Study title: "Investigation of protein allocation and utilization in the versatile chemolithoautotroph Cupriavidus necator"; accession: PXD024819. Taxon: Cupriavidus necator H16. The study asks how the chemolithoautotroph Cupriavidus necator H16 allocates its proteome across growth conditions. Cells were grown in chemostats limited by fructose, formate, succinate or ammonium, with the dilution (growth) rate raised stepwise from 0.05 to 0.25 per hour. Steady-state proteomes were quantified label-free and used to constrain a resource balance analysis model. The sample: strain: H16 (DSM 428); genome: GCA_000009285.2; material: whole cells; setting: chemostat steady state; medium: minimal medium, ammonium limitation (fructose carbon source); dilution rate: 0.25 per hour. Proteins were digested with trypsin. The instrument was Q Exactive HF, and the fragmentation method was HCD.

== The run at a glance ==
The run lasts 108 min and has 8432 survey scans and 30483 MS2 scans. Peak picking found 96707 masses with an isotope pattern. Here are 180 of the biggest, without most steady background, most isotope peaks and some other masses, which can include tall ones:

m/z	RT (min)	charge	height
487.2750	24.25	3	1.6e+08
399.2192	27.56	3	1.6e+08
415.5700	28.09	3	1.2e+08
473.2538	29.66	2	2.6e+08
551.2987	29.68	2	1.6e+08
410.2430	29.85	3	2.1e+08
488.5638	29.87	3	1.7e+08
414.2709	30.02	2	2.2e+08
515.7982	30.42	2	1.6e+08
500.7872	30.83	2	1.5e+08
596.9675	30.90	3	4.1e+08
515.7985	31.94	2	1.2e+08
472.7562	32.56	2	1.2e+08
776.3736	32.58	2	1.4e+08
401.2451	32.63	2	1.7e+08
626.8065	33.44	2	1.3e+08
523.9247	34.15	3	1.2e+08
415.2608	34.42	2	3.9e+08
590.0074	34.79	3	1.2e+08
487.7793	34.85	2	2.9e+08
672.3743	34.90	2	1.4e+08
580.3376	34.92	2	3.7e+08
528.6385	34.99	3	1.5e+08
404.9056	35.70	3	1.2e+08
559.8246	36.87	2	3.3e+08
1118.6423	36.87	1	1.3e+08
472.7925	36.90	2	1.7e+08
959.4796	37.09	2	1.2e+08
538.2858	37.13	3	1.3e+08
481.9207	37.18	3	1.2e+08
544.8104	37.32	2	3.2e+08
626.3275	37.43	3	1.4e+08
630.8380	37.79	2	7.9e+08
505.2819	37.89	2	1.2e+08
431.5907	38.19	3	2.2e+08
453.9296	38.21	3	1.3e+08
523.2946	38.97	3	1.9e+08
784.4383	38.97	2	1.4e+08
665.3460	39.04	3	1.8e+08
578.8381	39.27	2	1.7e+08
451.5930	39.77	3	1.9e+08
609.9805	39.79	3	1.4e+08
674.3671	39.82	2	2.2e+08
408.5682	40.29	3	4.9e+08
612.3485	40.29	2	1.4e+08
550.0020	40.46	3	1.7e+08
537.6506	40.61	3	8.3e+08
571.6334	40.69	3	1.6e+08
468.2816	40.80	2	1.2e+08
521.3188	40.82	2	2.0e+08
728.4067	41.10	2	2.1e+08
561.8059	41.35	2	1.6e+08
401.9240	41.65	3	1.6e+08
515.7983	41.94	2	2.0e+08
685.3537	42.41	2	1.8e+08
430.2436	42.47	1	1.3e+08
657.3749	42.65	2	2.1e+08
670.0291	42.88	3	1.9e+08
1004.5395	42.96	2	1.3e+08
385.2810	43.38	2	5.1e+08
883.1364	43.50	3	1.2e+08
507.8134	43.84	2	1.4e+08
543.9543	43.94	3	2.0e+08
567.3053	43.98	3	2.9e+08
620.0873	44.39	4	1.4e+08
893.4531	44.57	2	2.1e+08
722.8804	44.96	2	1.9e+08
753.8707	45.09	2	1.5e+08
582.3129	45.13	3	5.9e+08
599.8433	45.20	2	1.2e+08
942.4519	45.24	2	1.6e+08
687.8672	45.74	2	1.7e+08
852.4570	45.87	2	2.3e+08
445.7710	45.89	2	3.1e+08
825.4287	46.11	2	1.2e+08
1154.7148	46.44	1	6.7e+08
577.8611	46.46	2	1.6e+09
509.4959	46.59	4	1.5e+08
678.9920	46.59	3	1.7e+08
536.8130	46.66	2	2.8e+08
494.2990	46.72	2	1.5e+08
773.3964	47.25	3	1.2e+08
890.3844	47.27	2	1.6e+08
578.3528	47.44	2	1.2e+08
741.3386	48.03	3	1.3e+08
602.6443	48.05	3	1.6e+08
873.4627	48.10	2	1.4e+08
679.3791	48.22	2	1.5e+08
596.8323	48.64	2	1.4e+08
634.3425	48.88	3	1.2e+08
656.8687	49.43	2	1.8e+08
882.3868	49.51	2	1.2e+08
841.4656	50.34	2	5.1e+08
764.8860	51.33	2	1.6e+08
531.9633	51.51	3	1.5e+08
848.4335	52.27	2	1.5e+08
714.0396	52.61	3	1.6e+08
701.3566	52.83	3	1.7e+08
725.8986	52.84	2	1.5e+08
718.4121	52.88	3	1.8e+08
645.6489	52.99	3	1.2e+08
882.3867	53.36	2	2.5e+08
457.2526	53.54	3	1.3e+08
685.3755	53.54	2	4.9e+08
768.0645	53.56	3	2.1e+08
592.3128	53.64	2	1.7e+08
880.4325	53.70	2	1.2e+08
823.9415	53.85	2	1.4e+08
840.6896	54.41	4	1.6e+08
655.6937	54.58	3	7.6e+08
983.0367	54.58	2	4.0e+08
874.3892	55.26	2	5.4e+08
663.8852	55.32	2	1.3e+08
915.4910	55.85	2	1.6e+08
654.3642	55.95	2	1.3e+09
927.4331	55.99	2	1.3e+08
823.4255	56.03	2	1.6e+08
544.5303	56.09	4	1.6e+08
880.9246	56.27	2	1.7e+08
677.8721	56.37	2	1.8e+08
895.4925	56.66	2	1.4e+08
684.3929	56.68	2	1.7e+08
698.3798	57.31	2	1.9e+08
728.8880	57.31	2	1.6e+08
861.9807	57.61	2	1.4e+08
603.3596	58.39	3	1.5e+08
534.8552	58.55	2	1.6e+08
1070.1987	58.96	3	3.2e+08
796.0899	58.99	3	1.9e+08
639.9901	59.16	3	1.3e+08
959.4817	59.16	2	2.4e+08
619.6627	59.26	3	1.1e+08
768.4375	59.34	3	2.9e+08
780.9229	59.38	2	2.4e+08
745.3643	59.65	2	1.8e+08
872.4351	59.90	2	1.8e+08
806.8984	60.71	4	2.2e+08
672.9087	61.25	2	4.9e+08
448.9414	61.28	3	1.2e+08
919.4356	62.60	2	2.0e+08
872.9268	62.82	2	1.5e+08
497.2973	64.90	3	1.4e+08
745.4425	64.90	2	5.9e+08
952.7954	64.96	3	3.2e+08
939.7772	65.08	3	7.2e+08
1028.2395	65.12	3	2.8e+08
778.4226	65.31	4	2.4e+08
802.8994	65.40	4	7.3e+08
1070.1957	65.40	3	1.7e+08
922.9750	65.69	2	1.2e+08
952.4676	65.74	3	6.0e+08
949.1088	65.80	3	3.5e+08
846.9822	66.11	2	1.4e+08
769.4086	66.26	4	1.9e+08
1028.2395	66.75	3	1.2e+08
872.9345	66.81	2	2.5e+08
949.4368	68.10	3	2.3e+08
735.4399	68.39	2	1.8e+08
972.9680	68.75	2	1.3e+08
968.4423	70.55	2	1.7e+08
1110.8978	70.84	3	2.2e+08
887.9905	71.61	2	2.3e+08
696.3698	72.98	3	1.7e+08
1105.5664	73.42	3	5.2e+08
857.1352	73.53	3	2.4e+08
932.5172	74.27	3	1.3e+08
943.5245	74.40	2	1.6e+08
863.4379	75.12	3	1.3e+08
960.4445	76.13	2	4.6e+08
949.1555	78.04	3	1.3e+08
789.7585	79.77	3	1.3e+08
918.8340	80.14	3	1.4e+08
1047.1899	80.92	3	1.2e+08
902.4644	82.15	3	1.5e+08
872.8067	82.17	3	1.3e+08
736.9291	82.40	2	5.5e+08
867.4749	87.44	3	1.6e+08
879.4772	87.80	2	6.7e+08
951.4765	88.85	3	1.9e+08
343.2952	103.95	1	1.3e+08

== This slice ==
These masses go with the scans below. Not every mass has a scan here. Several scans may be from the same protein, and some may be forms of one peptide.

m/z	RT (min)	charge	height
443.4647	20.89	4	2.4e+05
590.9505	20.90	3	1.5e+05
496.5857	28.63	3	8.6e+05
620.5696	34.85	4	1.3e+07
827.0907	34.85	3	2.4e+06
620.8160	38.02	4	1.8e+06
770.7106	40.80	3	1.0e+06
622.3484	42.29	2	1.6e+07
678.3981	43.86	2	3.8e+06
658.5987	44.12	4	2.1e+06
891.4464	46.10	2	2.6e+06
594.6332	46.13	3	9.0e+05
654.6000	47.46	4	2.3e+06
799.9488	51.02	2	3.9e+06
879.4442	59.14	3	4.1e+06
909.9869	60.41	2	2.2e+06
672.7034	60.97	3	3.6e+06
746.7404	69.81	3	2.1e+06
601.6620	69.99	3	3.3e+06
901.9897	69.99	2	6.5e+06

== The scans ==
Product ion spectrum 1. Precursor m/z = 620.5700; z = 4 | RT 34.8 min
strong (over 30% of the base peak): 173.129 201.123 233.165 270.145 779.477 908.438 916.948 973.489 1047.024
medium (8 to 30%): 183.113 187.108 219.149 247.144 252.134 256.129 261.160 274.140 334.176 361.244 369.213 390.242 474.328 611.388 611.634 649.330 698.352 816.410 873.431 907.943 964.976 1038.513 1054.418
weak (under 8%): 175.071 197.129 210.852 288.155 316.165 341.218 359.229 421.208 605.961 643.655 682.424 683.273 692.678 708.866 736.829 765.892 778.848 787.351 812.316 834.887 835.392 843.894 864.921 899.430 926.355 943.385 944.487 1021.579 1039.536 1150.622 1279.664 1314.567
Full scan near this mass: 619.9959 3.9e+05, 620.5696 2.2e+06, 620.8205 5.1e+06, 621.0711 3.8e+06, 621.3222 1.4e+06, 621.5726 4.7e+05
Ion assignments:
y3 +TLK 361.244
y4 +L 474.328
y5 +H 611.388
y6 +A 682.424
y7 +P 779.477
y7 2+ 390.242
y9 +NQ 1021.579
y10 +E 1150.622
y11 +E 1279.664
y12 2+ +H 708.866
y13 2+ +N 765.892
y14 2+ +T 816.410
y15 2+ +N 873.431
y16 2+ +S 916.948
y16 3+ 611.634
y17 2+ +I 973.489
y17 3+ 649.330
y18 2+ +F 1047.024
y18 3+ 698.352
b2 +LS 201.123
b3 +S 288.155
b16 2+ 899.430
y15-NH3 2+ 864.921
y16-H2O 2+ 907.943
y16-NH3 2+ 908.438
y17-NH3 2+ 964.976
y18-NH3 2+ 1038.513
b2-H2O 183.113
b3-H2O 270.145
b4-H2O 369.213
a2 173.129
int(SS) 175.071
int(SV) 187.108
int(VF-CO) 219.149
int(FI-CO) 233.165
int(VF) 247.144
int(SSV-H2O) 256.129
int(FI) 261.160
int(SSV) 274.140
int(SVF-H2O) 316.165
int(SVF) 334.176
int(SSVF) 421.208
Best candidate: LSSVFISNTNHEENQPAHLTLK - confident
Source protein: Electron transfer flavoprotein-ubiquinone oxidoreductase (fixC, Q0KC07)

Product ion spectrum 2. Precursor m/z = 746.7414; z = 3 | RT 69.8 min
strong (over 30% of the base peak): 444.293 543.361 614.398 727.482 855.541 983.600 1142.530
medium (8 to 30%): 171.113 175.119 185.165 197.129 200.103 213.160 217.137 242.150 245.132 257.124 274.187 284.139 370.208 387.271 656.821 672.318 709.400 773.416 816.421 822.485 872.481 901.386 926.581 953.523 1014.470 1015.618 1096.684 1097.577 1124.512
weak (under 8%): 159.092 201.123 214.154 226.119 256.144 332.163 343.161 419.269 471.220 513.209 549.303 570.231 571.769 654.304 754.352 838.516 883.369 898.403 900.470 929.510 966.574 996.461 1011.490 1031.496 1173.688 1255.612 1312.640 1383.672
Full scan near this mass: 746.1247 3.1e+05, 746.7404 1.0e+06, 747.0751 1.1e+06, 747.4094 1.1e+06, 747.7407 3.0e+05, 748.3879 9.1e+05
Ion assignments:
y1 +R 175.119
y2 +V 274.187
y3 +L 387.271
y4 +G 444.293
y5 +V 543.361
y6 +A 614.398
y7 +L 727.482
y8 +Q 855.541
y9 +A 926.581
y10 +G 983.600
y11 +I 1096.684
b2 +ML 245.132
b3 +S 332.163
b6 +GPW 672.318
b9 +GGD 901.386
b10 +L 1014.470
b11 +Q 1142.530
b12 +I 1255.612
b13 +G 1312.640
b14 +A 1383.672
y8-NH3 838.516
y10-NH3 966.574
b6-H2O 654.304
b9-H2O 883.369
b10-H2O 996.461
b11-H2O 1124.512
a2 217.137
int(IG) 171.113
int(LV-CO) 185.165
int(AQ) 200.103
int(LS) 201.123
int(LV) 213.160
int(LQ-CO) 214.154
int(LQ) 242.150
int(PW-CO) 256.144
int(GAQ) 257.124
int(PW) 284.139
int(GGDL) 343.161
int(QIGA) 370.208
int(PWGGD) 513.209
imm(W) 159.092
Best candidate: MLSGPWGGDLQIGAQLAVGLVR - confident
Source protein: Methylglyoxal synthase (mgsA, Q0KD43)
Likely co-fragmented peptide: GRVPAVEIMIGTPLVADLIFK (3+), giving b7 709.400, b8 822.485, b9 953.523, y9 1015.618, y11 1173.688

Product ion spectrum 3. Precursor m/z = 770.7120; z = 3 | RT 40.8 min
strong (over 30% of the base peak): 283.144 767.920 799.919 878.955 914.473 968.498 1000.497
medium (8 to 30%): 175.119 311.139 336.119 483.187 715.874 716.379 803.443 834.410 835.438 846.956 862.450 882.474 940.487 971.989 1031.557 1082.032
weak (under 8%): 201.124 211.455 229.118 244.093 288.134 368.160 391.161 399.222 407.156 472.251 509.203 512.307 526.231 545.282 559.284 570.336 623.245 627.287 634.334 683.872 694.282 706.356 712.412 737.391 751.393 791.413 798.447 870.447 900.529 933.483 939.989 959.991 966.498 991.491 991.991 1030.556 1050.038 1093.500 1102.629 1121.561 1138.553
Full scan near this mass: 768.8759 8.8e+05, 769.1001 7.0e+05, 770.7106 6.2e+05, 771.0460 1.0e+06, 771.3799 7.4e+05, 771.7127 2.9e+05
Ion assignments:
y1 +R 175.119
y5 634.334
y7 +VE 862.450
y12 2+ 715.874
y13 2+ +A 751.393
y14 2+ +P 799.919
y15 2+ +A 835.438
y16 2+ +S 878.955
y17 2+ +A 914.473
y18 2+ +D 971.989
y19 2+ +G 1000.497
y20 2+ +Y 1082.032
b2 +FY 311.139
b3 +G 368.160
b4 +D 483.187
y5-CH4SO 570.336
y7-CH4SO 798.447
y12-CH4SO 2+ 683.872
y14-CH4SO 2+ 767.920
y14-NH3 2+ 791.413
y15-CH4SO 2+ 803.443
y16-CH4SO 2+ 846.956
y16-NH3 2+ 870.447
y17-CH4SO 2+ 882.474
y18-CH4SO 2+ 939.989
y19-CH4SO 2+ 968.498
y19-H2O 2+ 991.491
y19-NH3 2+ 991.991
b6-H2O 623.245
b7-H2O 694.282
a2 283.144
int(LD-CO) 201.124
int(LD) 229.118
int(GDA) 244.093
int(YGD) 336.119
int(YGDA) 407.156
int(SRLD) 472.251
y12 2+ M+1 716.379
y18-CH4SO 2+ M+1 940.487
Best candidate: FYGDASAPAPSRLDVELAM(+15.99)QR - confident
Source protein: tRNA-dihydrouridine(20/20a) synthase (dus2, Q0K9D6)

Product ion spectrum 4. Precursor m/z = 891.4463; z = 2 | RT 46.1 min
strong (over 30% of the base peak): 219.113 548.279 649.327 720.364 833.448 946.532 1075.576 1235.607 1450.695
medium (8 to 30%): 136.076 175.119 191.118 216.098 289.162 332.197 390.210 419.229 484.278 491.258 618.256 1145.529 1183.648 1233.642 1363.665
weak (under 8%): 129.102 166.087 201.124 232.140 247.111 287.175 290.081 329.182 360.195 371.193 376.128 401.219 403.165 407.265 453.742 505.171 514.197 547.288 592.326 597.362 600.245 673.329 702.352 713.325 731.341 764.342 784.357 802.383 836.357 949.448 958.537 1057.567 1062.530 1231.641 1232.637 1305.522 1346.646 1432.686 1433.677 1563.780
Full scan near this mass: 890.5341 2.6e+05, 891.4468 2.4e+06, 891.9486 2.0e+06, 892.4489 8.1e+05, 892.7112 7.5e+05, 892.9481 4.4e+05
Ion assignments:
y1 +R 175.119
y2 +G 232.140
y3 +G 289.162
y4 +T 390.210
y5 +T 491.258
y6 +G 548.279
y7 +T 649.327
y8 +A 720.364
y9 +L 833.448
y10 +L 946.532
y11 +E 1075.576
y12 +C(+57.02) 1235.607
y13 +Q 1363.665
y14 +S 1450.695
y15 +L 1563.780
b2 +AF 219.113
b3 +L 332.197
b4 +S 419.229
b5 +Q 547.288
b7 +C(+57.02)E 836.357
b8 +L 949.448
b9 +L 1062.530
y8-H2O 702.352
y11-H2O 1057.567
y13-NH3 1346.646
y13-H2O 2+ 673.329
y14-H2O 1432.686
y14-NH3 1433.677
b4-H2O 401.219
a2 191.118
int(LS) 201.124
int(SQ) 216.098
int(C(+57.02)E) 290.081
int(LSQ) 329.182
int(SQC(+57.02)) 376.128
int(C(+57.02)EL) 403.165
int(SQC(+57.02)E) 505.171
Best candidate: AFLSQC(+57.02)ELLATGTTGGR - confident
Source protein: Methylglyoxal synthase (mgsA, Q0KD43)

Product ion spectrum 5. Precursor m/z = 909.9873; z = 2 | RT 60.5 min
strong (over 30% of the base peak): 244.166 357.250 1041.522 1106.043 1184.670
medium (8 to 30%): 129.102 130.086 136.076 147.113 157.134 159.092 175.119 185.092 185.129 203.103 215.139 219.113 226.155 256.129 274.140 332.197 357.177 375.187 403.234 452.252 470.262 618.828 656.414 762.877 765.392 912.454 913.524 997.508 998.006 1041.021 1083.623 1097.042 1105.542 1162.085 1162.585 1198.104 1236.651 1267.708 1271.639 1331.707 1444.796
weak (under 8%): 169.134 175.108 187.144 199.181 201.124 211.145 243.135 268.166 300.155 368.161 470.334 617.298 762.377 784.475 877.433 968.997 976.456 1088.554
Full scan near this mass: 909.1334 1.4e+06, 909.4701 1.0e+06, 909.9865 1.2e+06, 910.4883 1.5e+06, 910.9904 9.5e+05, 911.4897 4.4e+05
Ion assignments:
y1 +K 147.113
y2 +P 244.166
y3 +L 357.250
y4 +L 470.334
y5 +W 656.414
y6 +Q 784.475
y9 +GIE 1083.623
y10 +T 1184.670
y11 +M(+15.99) 1331.707
y12 +L 1444.796
b2 +TT 203.103
b3 +A 274.140
b4 +T 375.187
y1-H2O 129.102
y1-NH3 130.086
y2-H2O 226.155
y11-CH4SO 1267.708
b2-H2O 185.092
b3-H2O 256.129
b4-H2O 357.177
b5-H2O 470.262
b6-H2O 617.298
a2 175.108
int(TL-CO) 187.144
int(LP) 211.145
int(TL) 215.139
int(IE) 243.135
int(GIE) 300.155
imm(W) 159.092
Best candidate: TTATLM(+15.99)TGIEQWLLPK - confident
Source protein: Electron transfer flavoprotein-ubiquinone oxidoreductase (fixC, Q0KC07)

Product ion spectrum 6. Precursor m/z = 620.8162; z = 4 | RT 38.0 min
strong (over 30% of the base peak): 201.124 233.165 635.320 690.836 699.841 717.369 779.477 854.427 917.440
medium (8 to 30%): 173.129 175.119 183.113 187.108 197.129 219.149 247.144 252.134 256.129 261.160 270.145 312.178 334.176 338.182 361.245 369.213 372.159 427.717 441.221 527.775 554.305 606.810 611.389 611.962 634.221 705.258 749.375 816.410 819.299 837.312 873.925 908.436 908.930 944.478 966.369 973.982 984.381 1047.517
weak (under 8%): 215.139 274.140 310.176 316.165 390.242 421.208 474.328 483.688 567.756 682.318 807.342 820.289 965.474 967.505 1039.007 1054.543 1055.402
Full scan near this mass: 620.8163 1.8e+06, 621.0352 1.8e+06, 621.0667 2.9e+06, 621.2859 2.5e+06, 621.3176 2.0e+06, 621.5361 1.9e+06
Relative to scan 1, this peptide measures about 0.98 Da heavier. Shared peaks include that scan's b2, y3, y4, y5, y7, y7 2+ and y14 2+. Moved by the same mass, divided by the ion's charge: scan 1's y15 2+ to 873.925, y16 2+ to 917.440, y16 3+ to 611.962, y17 2+ to 973.982, y18 2+ to 1047.517.
Ion assignments:
y3 +TLK 361.245
y4 +L 474.328
y5 +H 611.389
y7 +PA 779.477
y7 2+ 390.242
y14 2+ 816.410
y15 2+ +N(+0.98) 873.925
y16 2+ +S 917.440
y16 3+ 611.962
y17 2+ +I 973.982
y18 2+ +F 1047.517
b2 +LS 201.124
y16-H2O 2+ 908.436
y16-NH3 2+ 908.930
y17-NH3 2+ 965.474
y18-NH3 2+ 1039.007
b2-H2O 183.113
b3-H2O 270.145
b4-H2O 369.213
a2 173.129
int(SSV-H2O) 256.129
int(SSV) 274.140
int(SVF-H2O) 316.165
int(SVF) 334.176
int(SSVF) 421.208
Best candidate: LSSVFISN(+0.98)TNHEENQPAHLTLK - leaning; else LSSVFISNTN(+0.98)HEENQPAHLTLK - doubtful; else LSSVFISNTNHEEN(+0.98)QPAHLTLK - doubtful
The peaks do not settle the modification site.
Source protein: Electron transfer flavoprotein-ubiquinone oxidoreductase (fixC, Q0KC07)

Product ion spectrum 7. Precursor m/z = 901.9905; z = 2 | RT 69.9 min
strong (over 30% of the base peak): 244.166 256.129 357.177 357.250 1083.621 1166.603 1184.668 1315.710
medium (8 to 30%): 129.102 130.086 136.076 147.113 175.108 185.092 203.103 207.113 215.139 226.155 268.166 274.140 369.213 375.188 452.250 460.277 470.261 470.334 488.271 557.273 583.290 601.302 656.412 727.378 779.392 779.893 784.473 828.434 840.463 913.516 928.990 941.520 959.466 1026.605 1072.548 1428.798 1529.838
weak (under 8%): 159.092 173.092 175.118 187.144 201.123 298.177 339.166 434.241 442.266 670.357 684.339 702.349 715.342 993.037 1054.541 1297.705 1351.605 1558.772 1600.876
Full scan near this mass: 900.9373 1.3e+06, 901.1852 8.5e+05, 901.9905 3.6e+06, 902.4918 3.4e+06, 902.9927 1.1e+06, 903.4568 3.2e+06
Relative to scan 5, the neutral mass is about 15.99 Da lighter. Recurring here: that scan's y1, y2, y3, y4, y5, y6, y9 and y10. Moved by the same mass: that scan's y11 to 1315.710, y12 to 1428.798.
Ion assignments:
y1 +K 147.113
y2 +P 244.166
y3 +L 357.250
y4 +L 470.334
y5 +W 656.412
y6 +Q 784.473
y7 +E 913.516
y8 +I 1026.605
y9 +G 1083.621
y10 +T 1184.668
y11 +M 1315.710
y12 +L 1428.798
y13 +T 1529.838
y14 +A 1600.876
b2 +TT 203.103
b3 +A 274.140
b4 +T 375.188
b5 +L 488.271
y1-H2O 129.102
y1-NH3 130.086
y2-H2O 226.155
y11-H2O 1297.705
b2-H2O 185.092
b3-H2O 256.129
b4-H2O 357.177
b5-H2O 470.261
b6-H2O 601.302
b7-H2O 702.349
a2 175.108
a5 460.277
int(TA) 173.092
int(TL-CO) 187.144
int(TL) 215.139
int(IEQW) 557.273
imm(W) 159.092
Best candidate: TTATLMTGIEQWLLPK - confident
Source protein: Electron transfer flavoprotein-ubiquinone oxidoreductase (fixC, Q0KC07)

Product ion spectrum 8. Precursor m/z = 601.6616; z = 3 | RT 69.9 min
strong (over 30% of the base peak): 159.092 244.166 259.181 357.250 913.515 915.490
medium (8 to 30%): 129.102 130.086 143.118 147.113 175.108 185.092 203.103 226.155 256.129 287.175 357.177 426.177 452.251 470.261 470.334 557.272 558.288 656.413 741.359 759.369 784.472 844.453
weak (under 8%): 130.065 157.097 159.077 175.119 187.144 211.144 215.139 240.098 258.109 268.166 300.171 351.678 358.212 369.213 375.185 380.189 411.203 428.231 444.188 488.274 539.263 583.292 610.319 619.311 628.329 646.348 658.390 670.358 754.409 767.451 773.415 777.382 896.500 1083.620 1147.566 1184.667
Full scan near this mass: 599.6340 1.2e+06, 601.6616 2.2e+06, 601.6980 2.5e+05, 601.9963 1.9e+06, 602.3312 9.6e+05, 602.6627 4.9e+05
The same neutral mass as scan 7, in a different charge state and at about the same time. Shared peaks include that scan's y2, y3, y4, y5, y6, y7, y9 and y10.
Ion assignments:
y1 +K 147.113
y2 +P 244.166
y3 +L 357.250
y4 +L 470.334
y5 +W 656.413
y6 +Q 784.472
y7 +E 913.515
y9 +GI 1083.620
y10 +T 1184.667
b2 +TT 203.103
b4 +AT 375.185
b5 +L 488.274
b6 +M 619.311
b8 +TG 777.382
b11 +IEQ 1147.566
y1-H2O 129.102
y1-NH3 130.086
y2-H2O 226.155
y6-NH3 767.451
b2-H2O 185.092
b3-H2O 256.129
b4-H2O 357.177
b5-H2O 470.261
b8-H2O 759.369
a2 175.108
int(TG) 159.077
int(TL-CO) 187.144
int(LP) 211.144
int(TL) 215.139
int(EQ-H2O) 240.098
int(EQ) 258.109
int(WL) 300.171
int(EQW-H2O) 426.177
int(QWL) 428.231
int(EQW) 444.188
int(IEQW) 557.272
imm(W) 159.092
Best candidate: TTATLMTGIEQWLLPK - confident
Source protein: Electron transfer flavoprotein-ubiquinone oxidoreductase (fixC, Q0KC07)

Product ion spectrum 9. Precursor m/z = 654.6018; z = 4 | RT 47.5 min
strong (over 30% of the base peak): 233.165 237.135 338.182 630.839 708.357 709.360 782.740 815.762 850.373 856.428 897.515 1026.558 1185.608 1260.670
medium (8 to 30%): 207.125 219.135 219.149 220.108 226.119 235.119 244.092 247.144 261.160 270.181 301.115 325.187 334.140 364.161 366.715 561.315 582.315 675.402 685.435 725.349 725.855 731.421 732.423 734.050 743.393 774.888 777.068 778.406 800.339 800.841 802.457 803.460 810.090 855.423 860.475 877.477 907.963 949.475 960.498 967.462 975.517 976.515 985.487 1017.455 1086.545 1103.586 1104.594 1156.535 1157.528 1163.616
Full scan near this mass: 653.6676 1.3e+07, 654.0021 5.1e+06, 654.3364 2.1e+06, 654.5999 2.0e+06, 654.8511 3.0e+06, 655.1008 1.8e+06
Ion assignments:
y6 685.435
y8 +PD 897.515
y9 +E 1026.558
y10 +H 1163.616
y10 2+ 582.315
y11 +P 1260.670
y11 2+ 630.839
y13 2+ +PQ 743.393
y16 2+ +PMT 907.963
y20 3+ 782.740
y21 3+ +V 815.762
b3 +AVV 270.181
int(PHE) 364.161
Best candidate: AVVFLRDPMTPQPHEPDINALVR - fairly confident
Source protein: Methylglyoxal synthase (mgsA, Q0KD43)

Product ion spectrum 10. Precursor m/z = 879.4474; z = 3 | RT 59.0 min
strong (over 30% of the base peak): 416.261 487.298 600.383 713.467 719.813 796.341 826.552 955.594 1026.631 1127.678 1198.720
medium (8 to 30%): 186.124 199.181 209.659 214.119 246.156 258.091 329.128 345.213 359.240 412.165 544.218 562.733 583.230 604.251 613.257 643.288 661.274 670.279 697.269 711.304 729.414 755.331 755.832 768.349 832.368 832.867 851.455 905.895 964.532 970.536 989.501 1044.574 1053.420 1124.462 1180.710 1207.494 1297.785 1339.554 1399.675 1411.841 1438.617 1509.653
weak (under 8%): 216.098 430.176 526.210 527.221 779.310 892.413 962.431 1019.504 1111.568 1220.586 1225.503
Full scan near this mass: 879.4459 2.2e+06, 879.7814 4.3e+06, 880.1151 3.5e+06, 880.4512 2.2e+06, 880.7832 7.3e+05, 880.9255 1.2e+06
Ion assignments:
y2 +AR 246.156
y3 +L 359.240
y4 +G 416.261
y5 +A 487.298
y6 +I 600.383
y7 +L 713.467
y8 +L 826.552
y9 +E 955.594
y10 +A 1026.631
y11 +T 1127.678
y12 +A 1198.720
y13 +V 1297.785
y19 2+ 970.536
b5 583.230
b6 +N 697.269
b7 +V 796.341
b9 +PC(+57.02) 1053.420
b9 2+ 527.221
b10 +A 1124.462
b10 2+ 562.733
b11 +T 1225.503
b11 2+ 613.257
b12 +N 1339.554
b12 2+ 670.279
b13 +V 1438.617
b13 2+ 719.813
b14 +A 1509.653
b14 2+ 755.331
b17 2+ +TAE 905.895
b18 2+ +L 962.431
y12-H2O 1180.710
b7-NH3 779.310
b11-H2O 1207.494
b11-H2O 2+ 604.251
b12-H2O 2+ 661.274
b13-NH3 2+ 711.304
b16-H2O 2+ 832.368
b16-NH3 2+ 832.867
a7 768.349
int(NV-CO) 186.124
int(NV) 214.119
int(TN) 216.098
int(PC(+57.02)) 258.091
int(PC(+57.02)A) 329.128
int(PC(+57.02)AT) 430.176
int(PC(+57.02)ATN) 544.218
int(PC(+57.02)ATNV) 643.288
b14 2+ M+1 755.832
Best candidate: AC(+57.02)DVHNVPC(+57.02)ATNVATAELLIAGLAR - confident
Source protein: Methylglyoxal synthase (mgsA, Q0KD43)

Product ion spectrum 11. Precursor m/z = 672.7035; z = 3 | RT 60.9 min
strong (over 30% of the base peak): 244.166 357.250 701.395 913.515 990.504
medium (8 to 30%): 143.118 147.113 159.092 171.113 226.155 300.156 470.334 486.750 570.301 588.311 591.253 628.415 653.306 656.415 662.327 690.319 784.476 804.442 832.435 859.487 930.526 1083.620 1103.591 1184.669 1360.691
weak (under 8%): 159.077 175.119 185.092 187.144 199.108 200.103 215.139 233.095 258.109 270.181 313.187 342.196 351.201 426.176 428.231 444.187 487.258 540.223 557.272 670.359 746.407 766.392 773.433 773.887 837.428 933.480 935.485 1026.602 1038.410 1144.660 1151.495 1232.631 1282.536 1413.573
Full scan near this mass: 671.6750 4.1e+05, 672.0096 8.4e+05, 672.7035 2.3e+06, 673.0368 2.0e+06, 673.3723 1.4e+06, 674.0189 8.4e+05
Compared with scan 7, this peptide measures about 213.12 Da heavier. The peaks in common include that scan's y3, y4, y5, y6, y7, y8, y9 and y10. Shifted by that mass: scan 7's b3 to 487.258 (b5 here), b4 to 588.311 (b6 here), b5 to 701.395 (b7 here).
Ion assignments:
y1 +K 147.113
y2 +P 244.166
y3 +L 357.250
y4 +L 470.334
y5 +W 656.415
y6 +Q 784.476
y7 +E 913.515
y8 +I 1026.602
y9 +G 1083.620
y10 +T 1184.669
b5 487.258
b6 +T 588.311
b7 +L 701.395
b7 2+ 351.201
b8 +M 832.435
b9 +T 933.480
b10 +G 990.504
b11 +I 1103.591
b12 +E 1232.631
b13 +Q 1360.691
b14 2+ +W 773.887
y2-H2O 226.155
b4-NH3 2+ 200.103
b6-H2O 570.301
b7-H2O 2+ 342.196
b10-H2O 2+ 486.750
a8 804.442
int(GI-CO) 143.118
int(TG) 159.077
int(GI) 171.113
int(TL-CO) 187.144
int(TL) 215.139
int(MT) 233.095
int(EQ) 258.109
int(GIE) 300.156
int(EQW-H2O) 426.176
int(QWL) 428.231
int(EQW) 444.187
int(IEQW) 557.272
imm(W) 159.092
Best candidate: GRTTATLMTGIEQWLLPK - confident
Source protein: Electron transfer flavoprotein-ubiquinone oxidoreductase (fixC, Q0KC07)

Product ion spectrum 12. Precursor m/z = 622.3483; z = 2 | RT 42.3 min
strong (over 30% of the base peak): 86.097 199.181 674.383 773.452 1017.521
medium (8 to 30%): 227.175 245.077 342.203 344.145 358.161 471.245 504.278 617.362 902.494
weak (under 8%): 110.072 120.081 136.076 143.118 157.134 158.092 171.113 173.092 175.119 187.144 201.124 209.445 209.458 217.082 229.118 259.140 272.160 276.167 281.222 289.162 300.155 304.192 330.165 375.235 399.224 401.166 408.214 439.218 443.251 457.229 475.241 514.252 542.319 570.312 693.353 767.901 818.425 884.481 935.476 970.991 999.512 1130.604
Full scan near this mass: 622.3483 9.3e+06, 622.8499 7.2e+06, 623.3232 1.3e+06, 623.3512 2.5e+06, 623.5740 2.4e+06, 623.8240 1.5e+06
Ion assignments:
y1 +R 175.119
y2 +T 276.167
y3 +V 375.235
y4 +E 504.278
y5 +L 617.362
y6 +G 674.383
y7 +V 773.452
y8 +E 902.494
y9 +D 1017.521
y10 +I 1130.604
b2 +LI 227.175
b3 +D 342.203
b4 +E 471.245
b5 +V 570.312
y1-NH3 158.092
y2-NH3 259.140
y8-H2O 884.481
y9-H2O 999.512
a2 199.181
a4 443.251
a5 542.319
int(GL-CO) 143.118
int(GL) 171.113
int(VT) 201.124
int(DE-CO) 217.082
int(ID) 229.118
int(DE) 245.077
int(GLE) 300.155
int(EVT) 330.165
int(DEV) 344.145
int(IDE) 358.161
int(EVGL) 399.224
int(DEVG) 401.166
int(IDEV) 457.229
imm(L/I) 86.097
Best candidate: LIDEVGLEVTR - confident
Source protein: Methylglyoxal synthase (mgsA, Q0KD43)

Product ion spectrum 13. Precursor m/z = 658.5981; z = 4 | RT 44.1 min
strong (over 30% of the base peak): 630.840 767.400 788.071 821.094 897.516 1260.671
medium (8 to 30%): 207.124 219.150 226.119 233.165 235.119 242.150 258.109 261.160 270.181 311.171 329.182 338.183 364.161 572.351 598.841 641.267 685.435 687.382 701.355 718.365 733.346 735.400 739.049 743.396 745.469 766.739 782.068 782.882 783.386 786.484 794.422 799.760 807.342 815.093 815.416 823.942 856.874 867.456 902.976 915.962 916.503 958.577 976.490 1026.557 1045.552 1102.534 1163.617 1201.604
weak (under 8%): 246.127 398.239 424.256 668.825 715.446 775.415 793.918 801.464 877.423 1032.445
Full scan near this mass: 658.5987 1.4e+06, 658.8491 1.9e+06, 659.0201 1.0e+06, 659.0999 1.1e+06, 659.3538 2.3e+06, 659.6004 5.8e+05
Relative to scan 9, the neutral mass is about 15.99 Da heavier. The peaks in common include that scan's b3, y6, y8, y9, y10, y11, y11 2+ and y13 2+. Moved by the same mass, divided by the ion's charge: scan 9's y16 2+ to 915.962, y20 3+ to 788.071, y21 3+ to 821.094.
Ion assignments:
y5 572.351
y6 +I 685.435
y8 +PD 897.516
y9 +E 1026.557
y10 +H 1163.617
y11 +P 1260.671
y11 2+ 630.840
y13 2+ +PQ 743.396
y14 2+ +T 793.918
y16 2+ +PM(+15.99) 915.962
y18 3+ +RD 701.355
y19 3+ +L 739.049
y20 3+ +F 788.071
y21 3+ +V 821.094
b3 +AVV 270.181
b7 801.464
b9 +PM(+15.99) 1045.552
int(PH-CO) 207.124
int(PQ) 226.119
int(FL-CO) 233.165
int(PH) 235.119
int(FL) 261.160
int(PHE) 364.161
int(NALV) 398.239
y14 2+ M+1 794.422
Best candidate: AVVFLRDPM(+15.99)TPQPHEPDINALVR - confident
Source protein: Methylglyoxal synthase (mgsA, Q0KD43)
Likely co-fragmented peptide: GLASLC(+57.02)IGGGM(+15.99)GVALAVERK (3+), giving b3 242.150, b4 329.182, y6 715.446, y7 786.484

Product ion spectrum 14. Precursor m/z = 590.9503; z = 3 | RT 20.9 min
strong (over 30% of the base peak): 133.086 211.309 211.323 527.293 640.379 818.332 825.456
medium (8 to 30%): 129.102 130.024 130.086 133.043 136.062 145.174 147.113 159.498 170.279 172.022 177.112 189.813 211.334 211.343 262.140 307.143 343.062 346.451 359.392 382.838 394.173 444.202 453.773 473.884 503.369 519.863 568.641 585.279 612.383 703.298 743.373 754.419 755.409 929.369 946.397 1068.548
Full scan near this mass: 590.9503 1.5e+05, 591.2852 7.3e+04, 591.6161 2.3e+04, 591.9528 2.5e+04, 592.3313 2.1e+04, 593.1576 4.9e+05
Ion assignments:
y1 +K 147.113
y2 +C(+57.02) 307.143
y3 +H 444.202
y5 +C(+57.02)V 703.298
y6 +N(+0.98) 818.332
y7 +Q 946.397
b4 527.293
b5 +I 640.379
b6 +N 754.419
b7 +A 825.456
b9 +QN(+0.98) 1068.548
y1-H2O 129.102
y1-NH3 130.086
y7-NH3 929.369
a5 612.383
precursor-NH3 3+ 585.279
imm(C(cam)) 133.043
Best candidate: ERLQINAQN(+0.98)C(+57.02)VHC(+57.02)K - confident
Source protein: Electron transfer flavoprotein-ubiquinone oxidoreductase (fixC, Q0KC07)

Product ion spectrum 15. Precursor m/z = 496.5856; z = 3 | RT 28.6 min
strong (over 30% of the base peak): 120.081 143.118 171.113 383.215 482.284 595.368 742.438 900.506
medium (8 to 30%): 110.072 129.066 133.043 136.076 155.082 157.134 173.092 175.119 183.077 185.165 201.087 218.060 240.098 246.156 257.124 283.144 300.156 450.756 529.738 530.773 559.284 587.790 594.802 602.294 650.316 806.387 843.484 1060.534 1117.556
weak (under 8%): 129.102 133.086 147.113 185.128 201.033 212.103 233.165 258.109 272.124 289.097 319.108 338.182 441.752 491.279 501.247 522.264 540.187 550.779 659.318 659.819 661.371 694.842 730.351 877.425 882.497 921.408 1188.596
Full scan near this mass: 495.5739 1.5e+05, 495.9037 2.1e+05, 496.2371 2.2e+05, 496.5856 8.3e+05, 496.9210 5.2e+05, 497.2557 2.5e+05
Ion assignments:
y1 +R 175.119
y2 +A 246.156
y3 +H 383.215
y4 +V 482.284
y5 +I 595.368
y6 +F 742.438
y7 +T 843.484
y8 +G 900.506
y8 2+ 450.756
y9 +C(+57.02) 1060.534
y9 2+ 530.773
y10 +G 1117.556
y10 2+ 559.284
y11 +A 1188.596
y11 2+ 594.802
y12 2+ +E 659.318
y13 2+ +A 694.842
b2 +VA 171.113
b3 +E 300.156
y8-H2O 882.497
y8-H2O 2+ 441.752
y9-NH3 2+ 522.264
y12-H2O 2+ 650.316
a2 143.118
int(AG) 129.066
int(AE-CO) 173.092
int(AE-H2O) 183.077
int(AE) 201.087
int(GC(+57.02)) 218.060
int(EAG-H2O) 240.098
int(EAG) 258.109
int(AEA) 272.124
int(AGC(+57.02)) 289.097
int(C(+57.02)GT) 319.108
imm(H) 110.072
imm(F) 120.081
imm(C(cam)) 133.043
y12 2+ M+1 659.819
Best candidate: VAEAGC(+57.02)GTFIVHAR - confident
Source protein: tRNA-dihydrouridine(20/20a) synthase (dus2, Q0K9D6)

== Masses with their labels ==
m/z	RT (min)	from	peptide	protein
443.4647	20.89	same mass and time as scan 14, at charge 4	ERLQINAQN(+0.98)C(+57.02)VHC(+57.02)K	fixC
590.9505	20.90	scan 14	ERLQINAQN(+0.98)C(+57.02)VHC(+57.02)K	fixC
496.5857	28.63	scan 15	VAEAGC(+57.02)GTFIVHAR	dus2
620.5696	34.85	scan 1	LSSVFISNTNHEENQPAHLTLK	fixC
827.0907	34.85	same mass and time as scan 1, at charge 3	LSSVFISNTNHEENQPAHLTLK	fixC
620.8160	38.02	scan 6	LSSVFISN(+0.98)TNHEENQPAHLTLK (site uncertain)	fixC
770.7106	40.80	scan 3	FYGDASAPAPSRLDVELAM(+15.99)QR	dus2
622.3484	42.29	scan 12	LIDEVGLEVTR	mgsA
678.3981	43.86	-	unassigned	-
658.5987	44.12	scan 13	AVVFLRDPM(+15.99)TPQPHEPDINALVR	mgsA
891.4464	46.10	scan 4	AFLSQC(+57.02)ELLATGTTGGR	mgsA
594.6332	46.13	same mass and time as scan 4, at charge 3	AFLSQC(+57.02)ELLATGTTGGR	mgsA
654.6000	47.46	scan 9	AVVFLRDPMTPQPHEPDINALVR	mgsA
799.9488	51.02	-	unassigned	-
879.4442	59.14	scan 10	AC(+57.02)DVHNVPC(+57.02)ATNVATAELLIAGLAR	mgsA
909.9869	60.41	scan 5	TTATLM(+15.99)TGIEQWLLPK	fixC
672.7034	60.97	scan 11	GRTTATLMTGIEQWLLPK	fixC
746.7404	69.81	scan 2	MLSGPWGGDLQIGAQLAVGLVR	mgsA
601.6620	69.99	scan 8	TTATLMTGIEQWLLPK	fixC
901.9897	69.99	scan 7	TTATLMTGIEQWLLPK	fixC

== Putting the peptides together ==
- Scans 1, 5, 6, 7, 8, 11 and 14: 4 peptides of Electron transfer flavoprotein-ubiquinone oxidoreductase (fixC, Q0KC07). These scans cover residues 404-421, 464-485 and 522-535 of its 562 residues.
- Scans 2, 4, 9, 10, 12 and 13: 5 peptides of Methylglyoxal synthase (mgsA, Q0KD43). These scans cover residues 27-124 of its 132 residues.
- Scans 3 and 15: 2 peptides of tRNA-dihydrouridine(20/20a) synthase (dus2, Q0K9D6). These scans cover residues 163-176 and 253-273 of its 345 residues.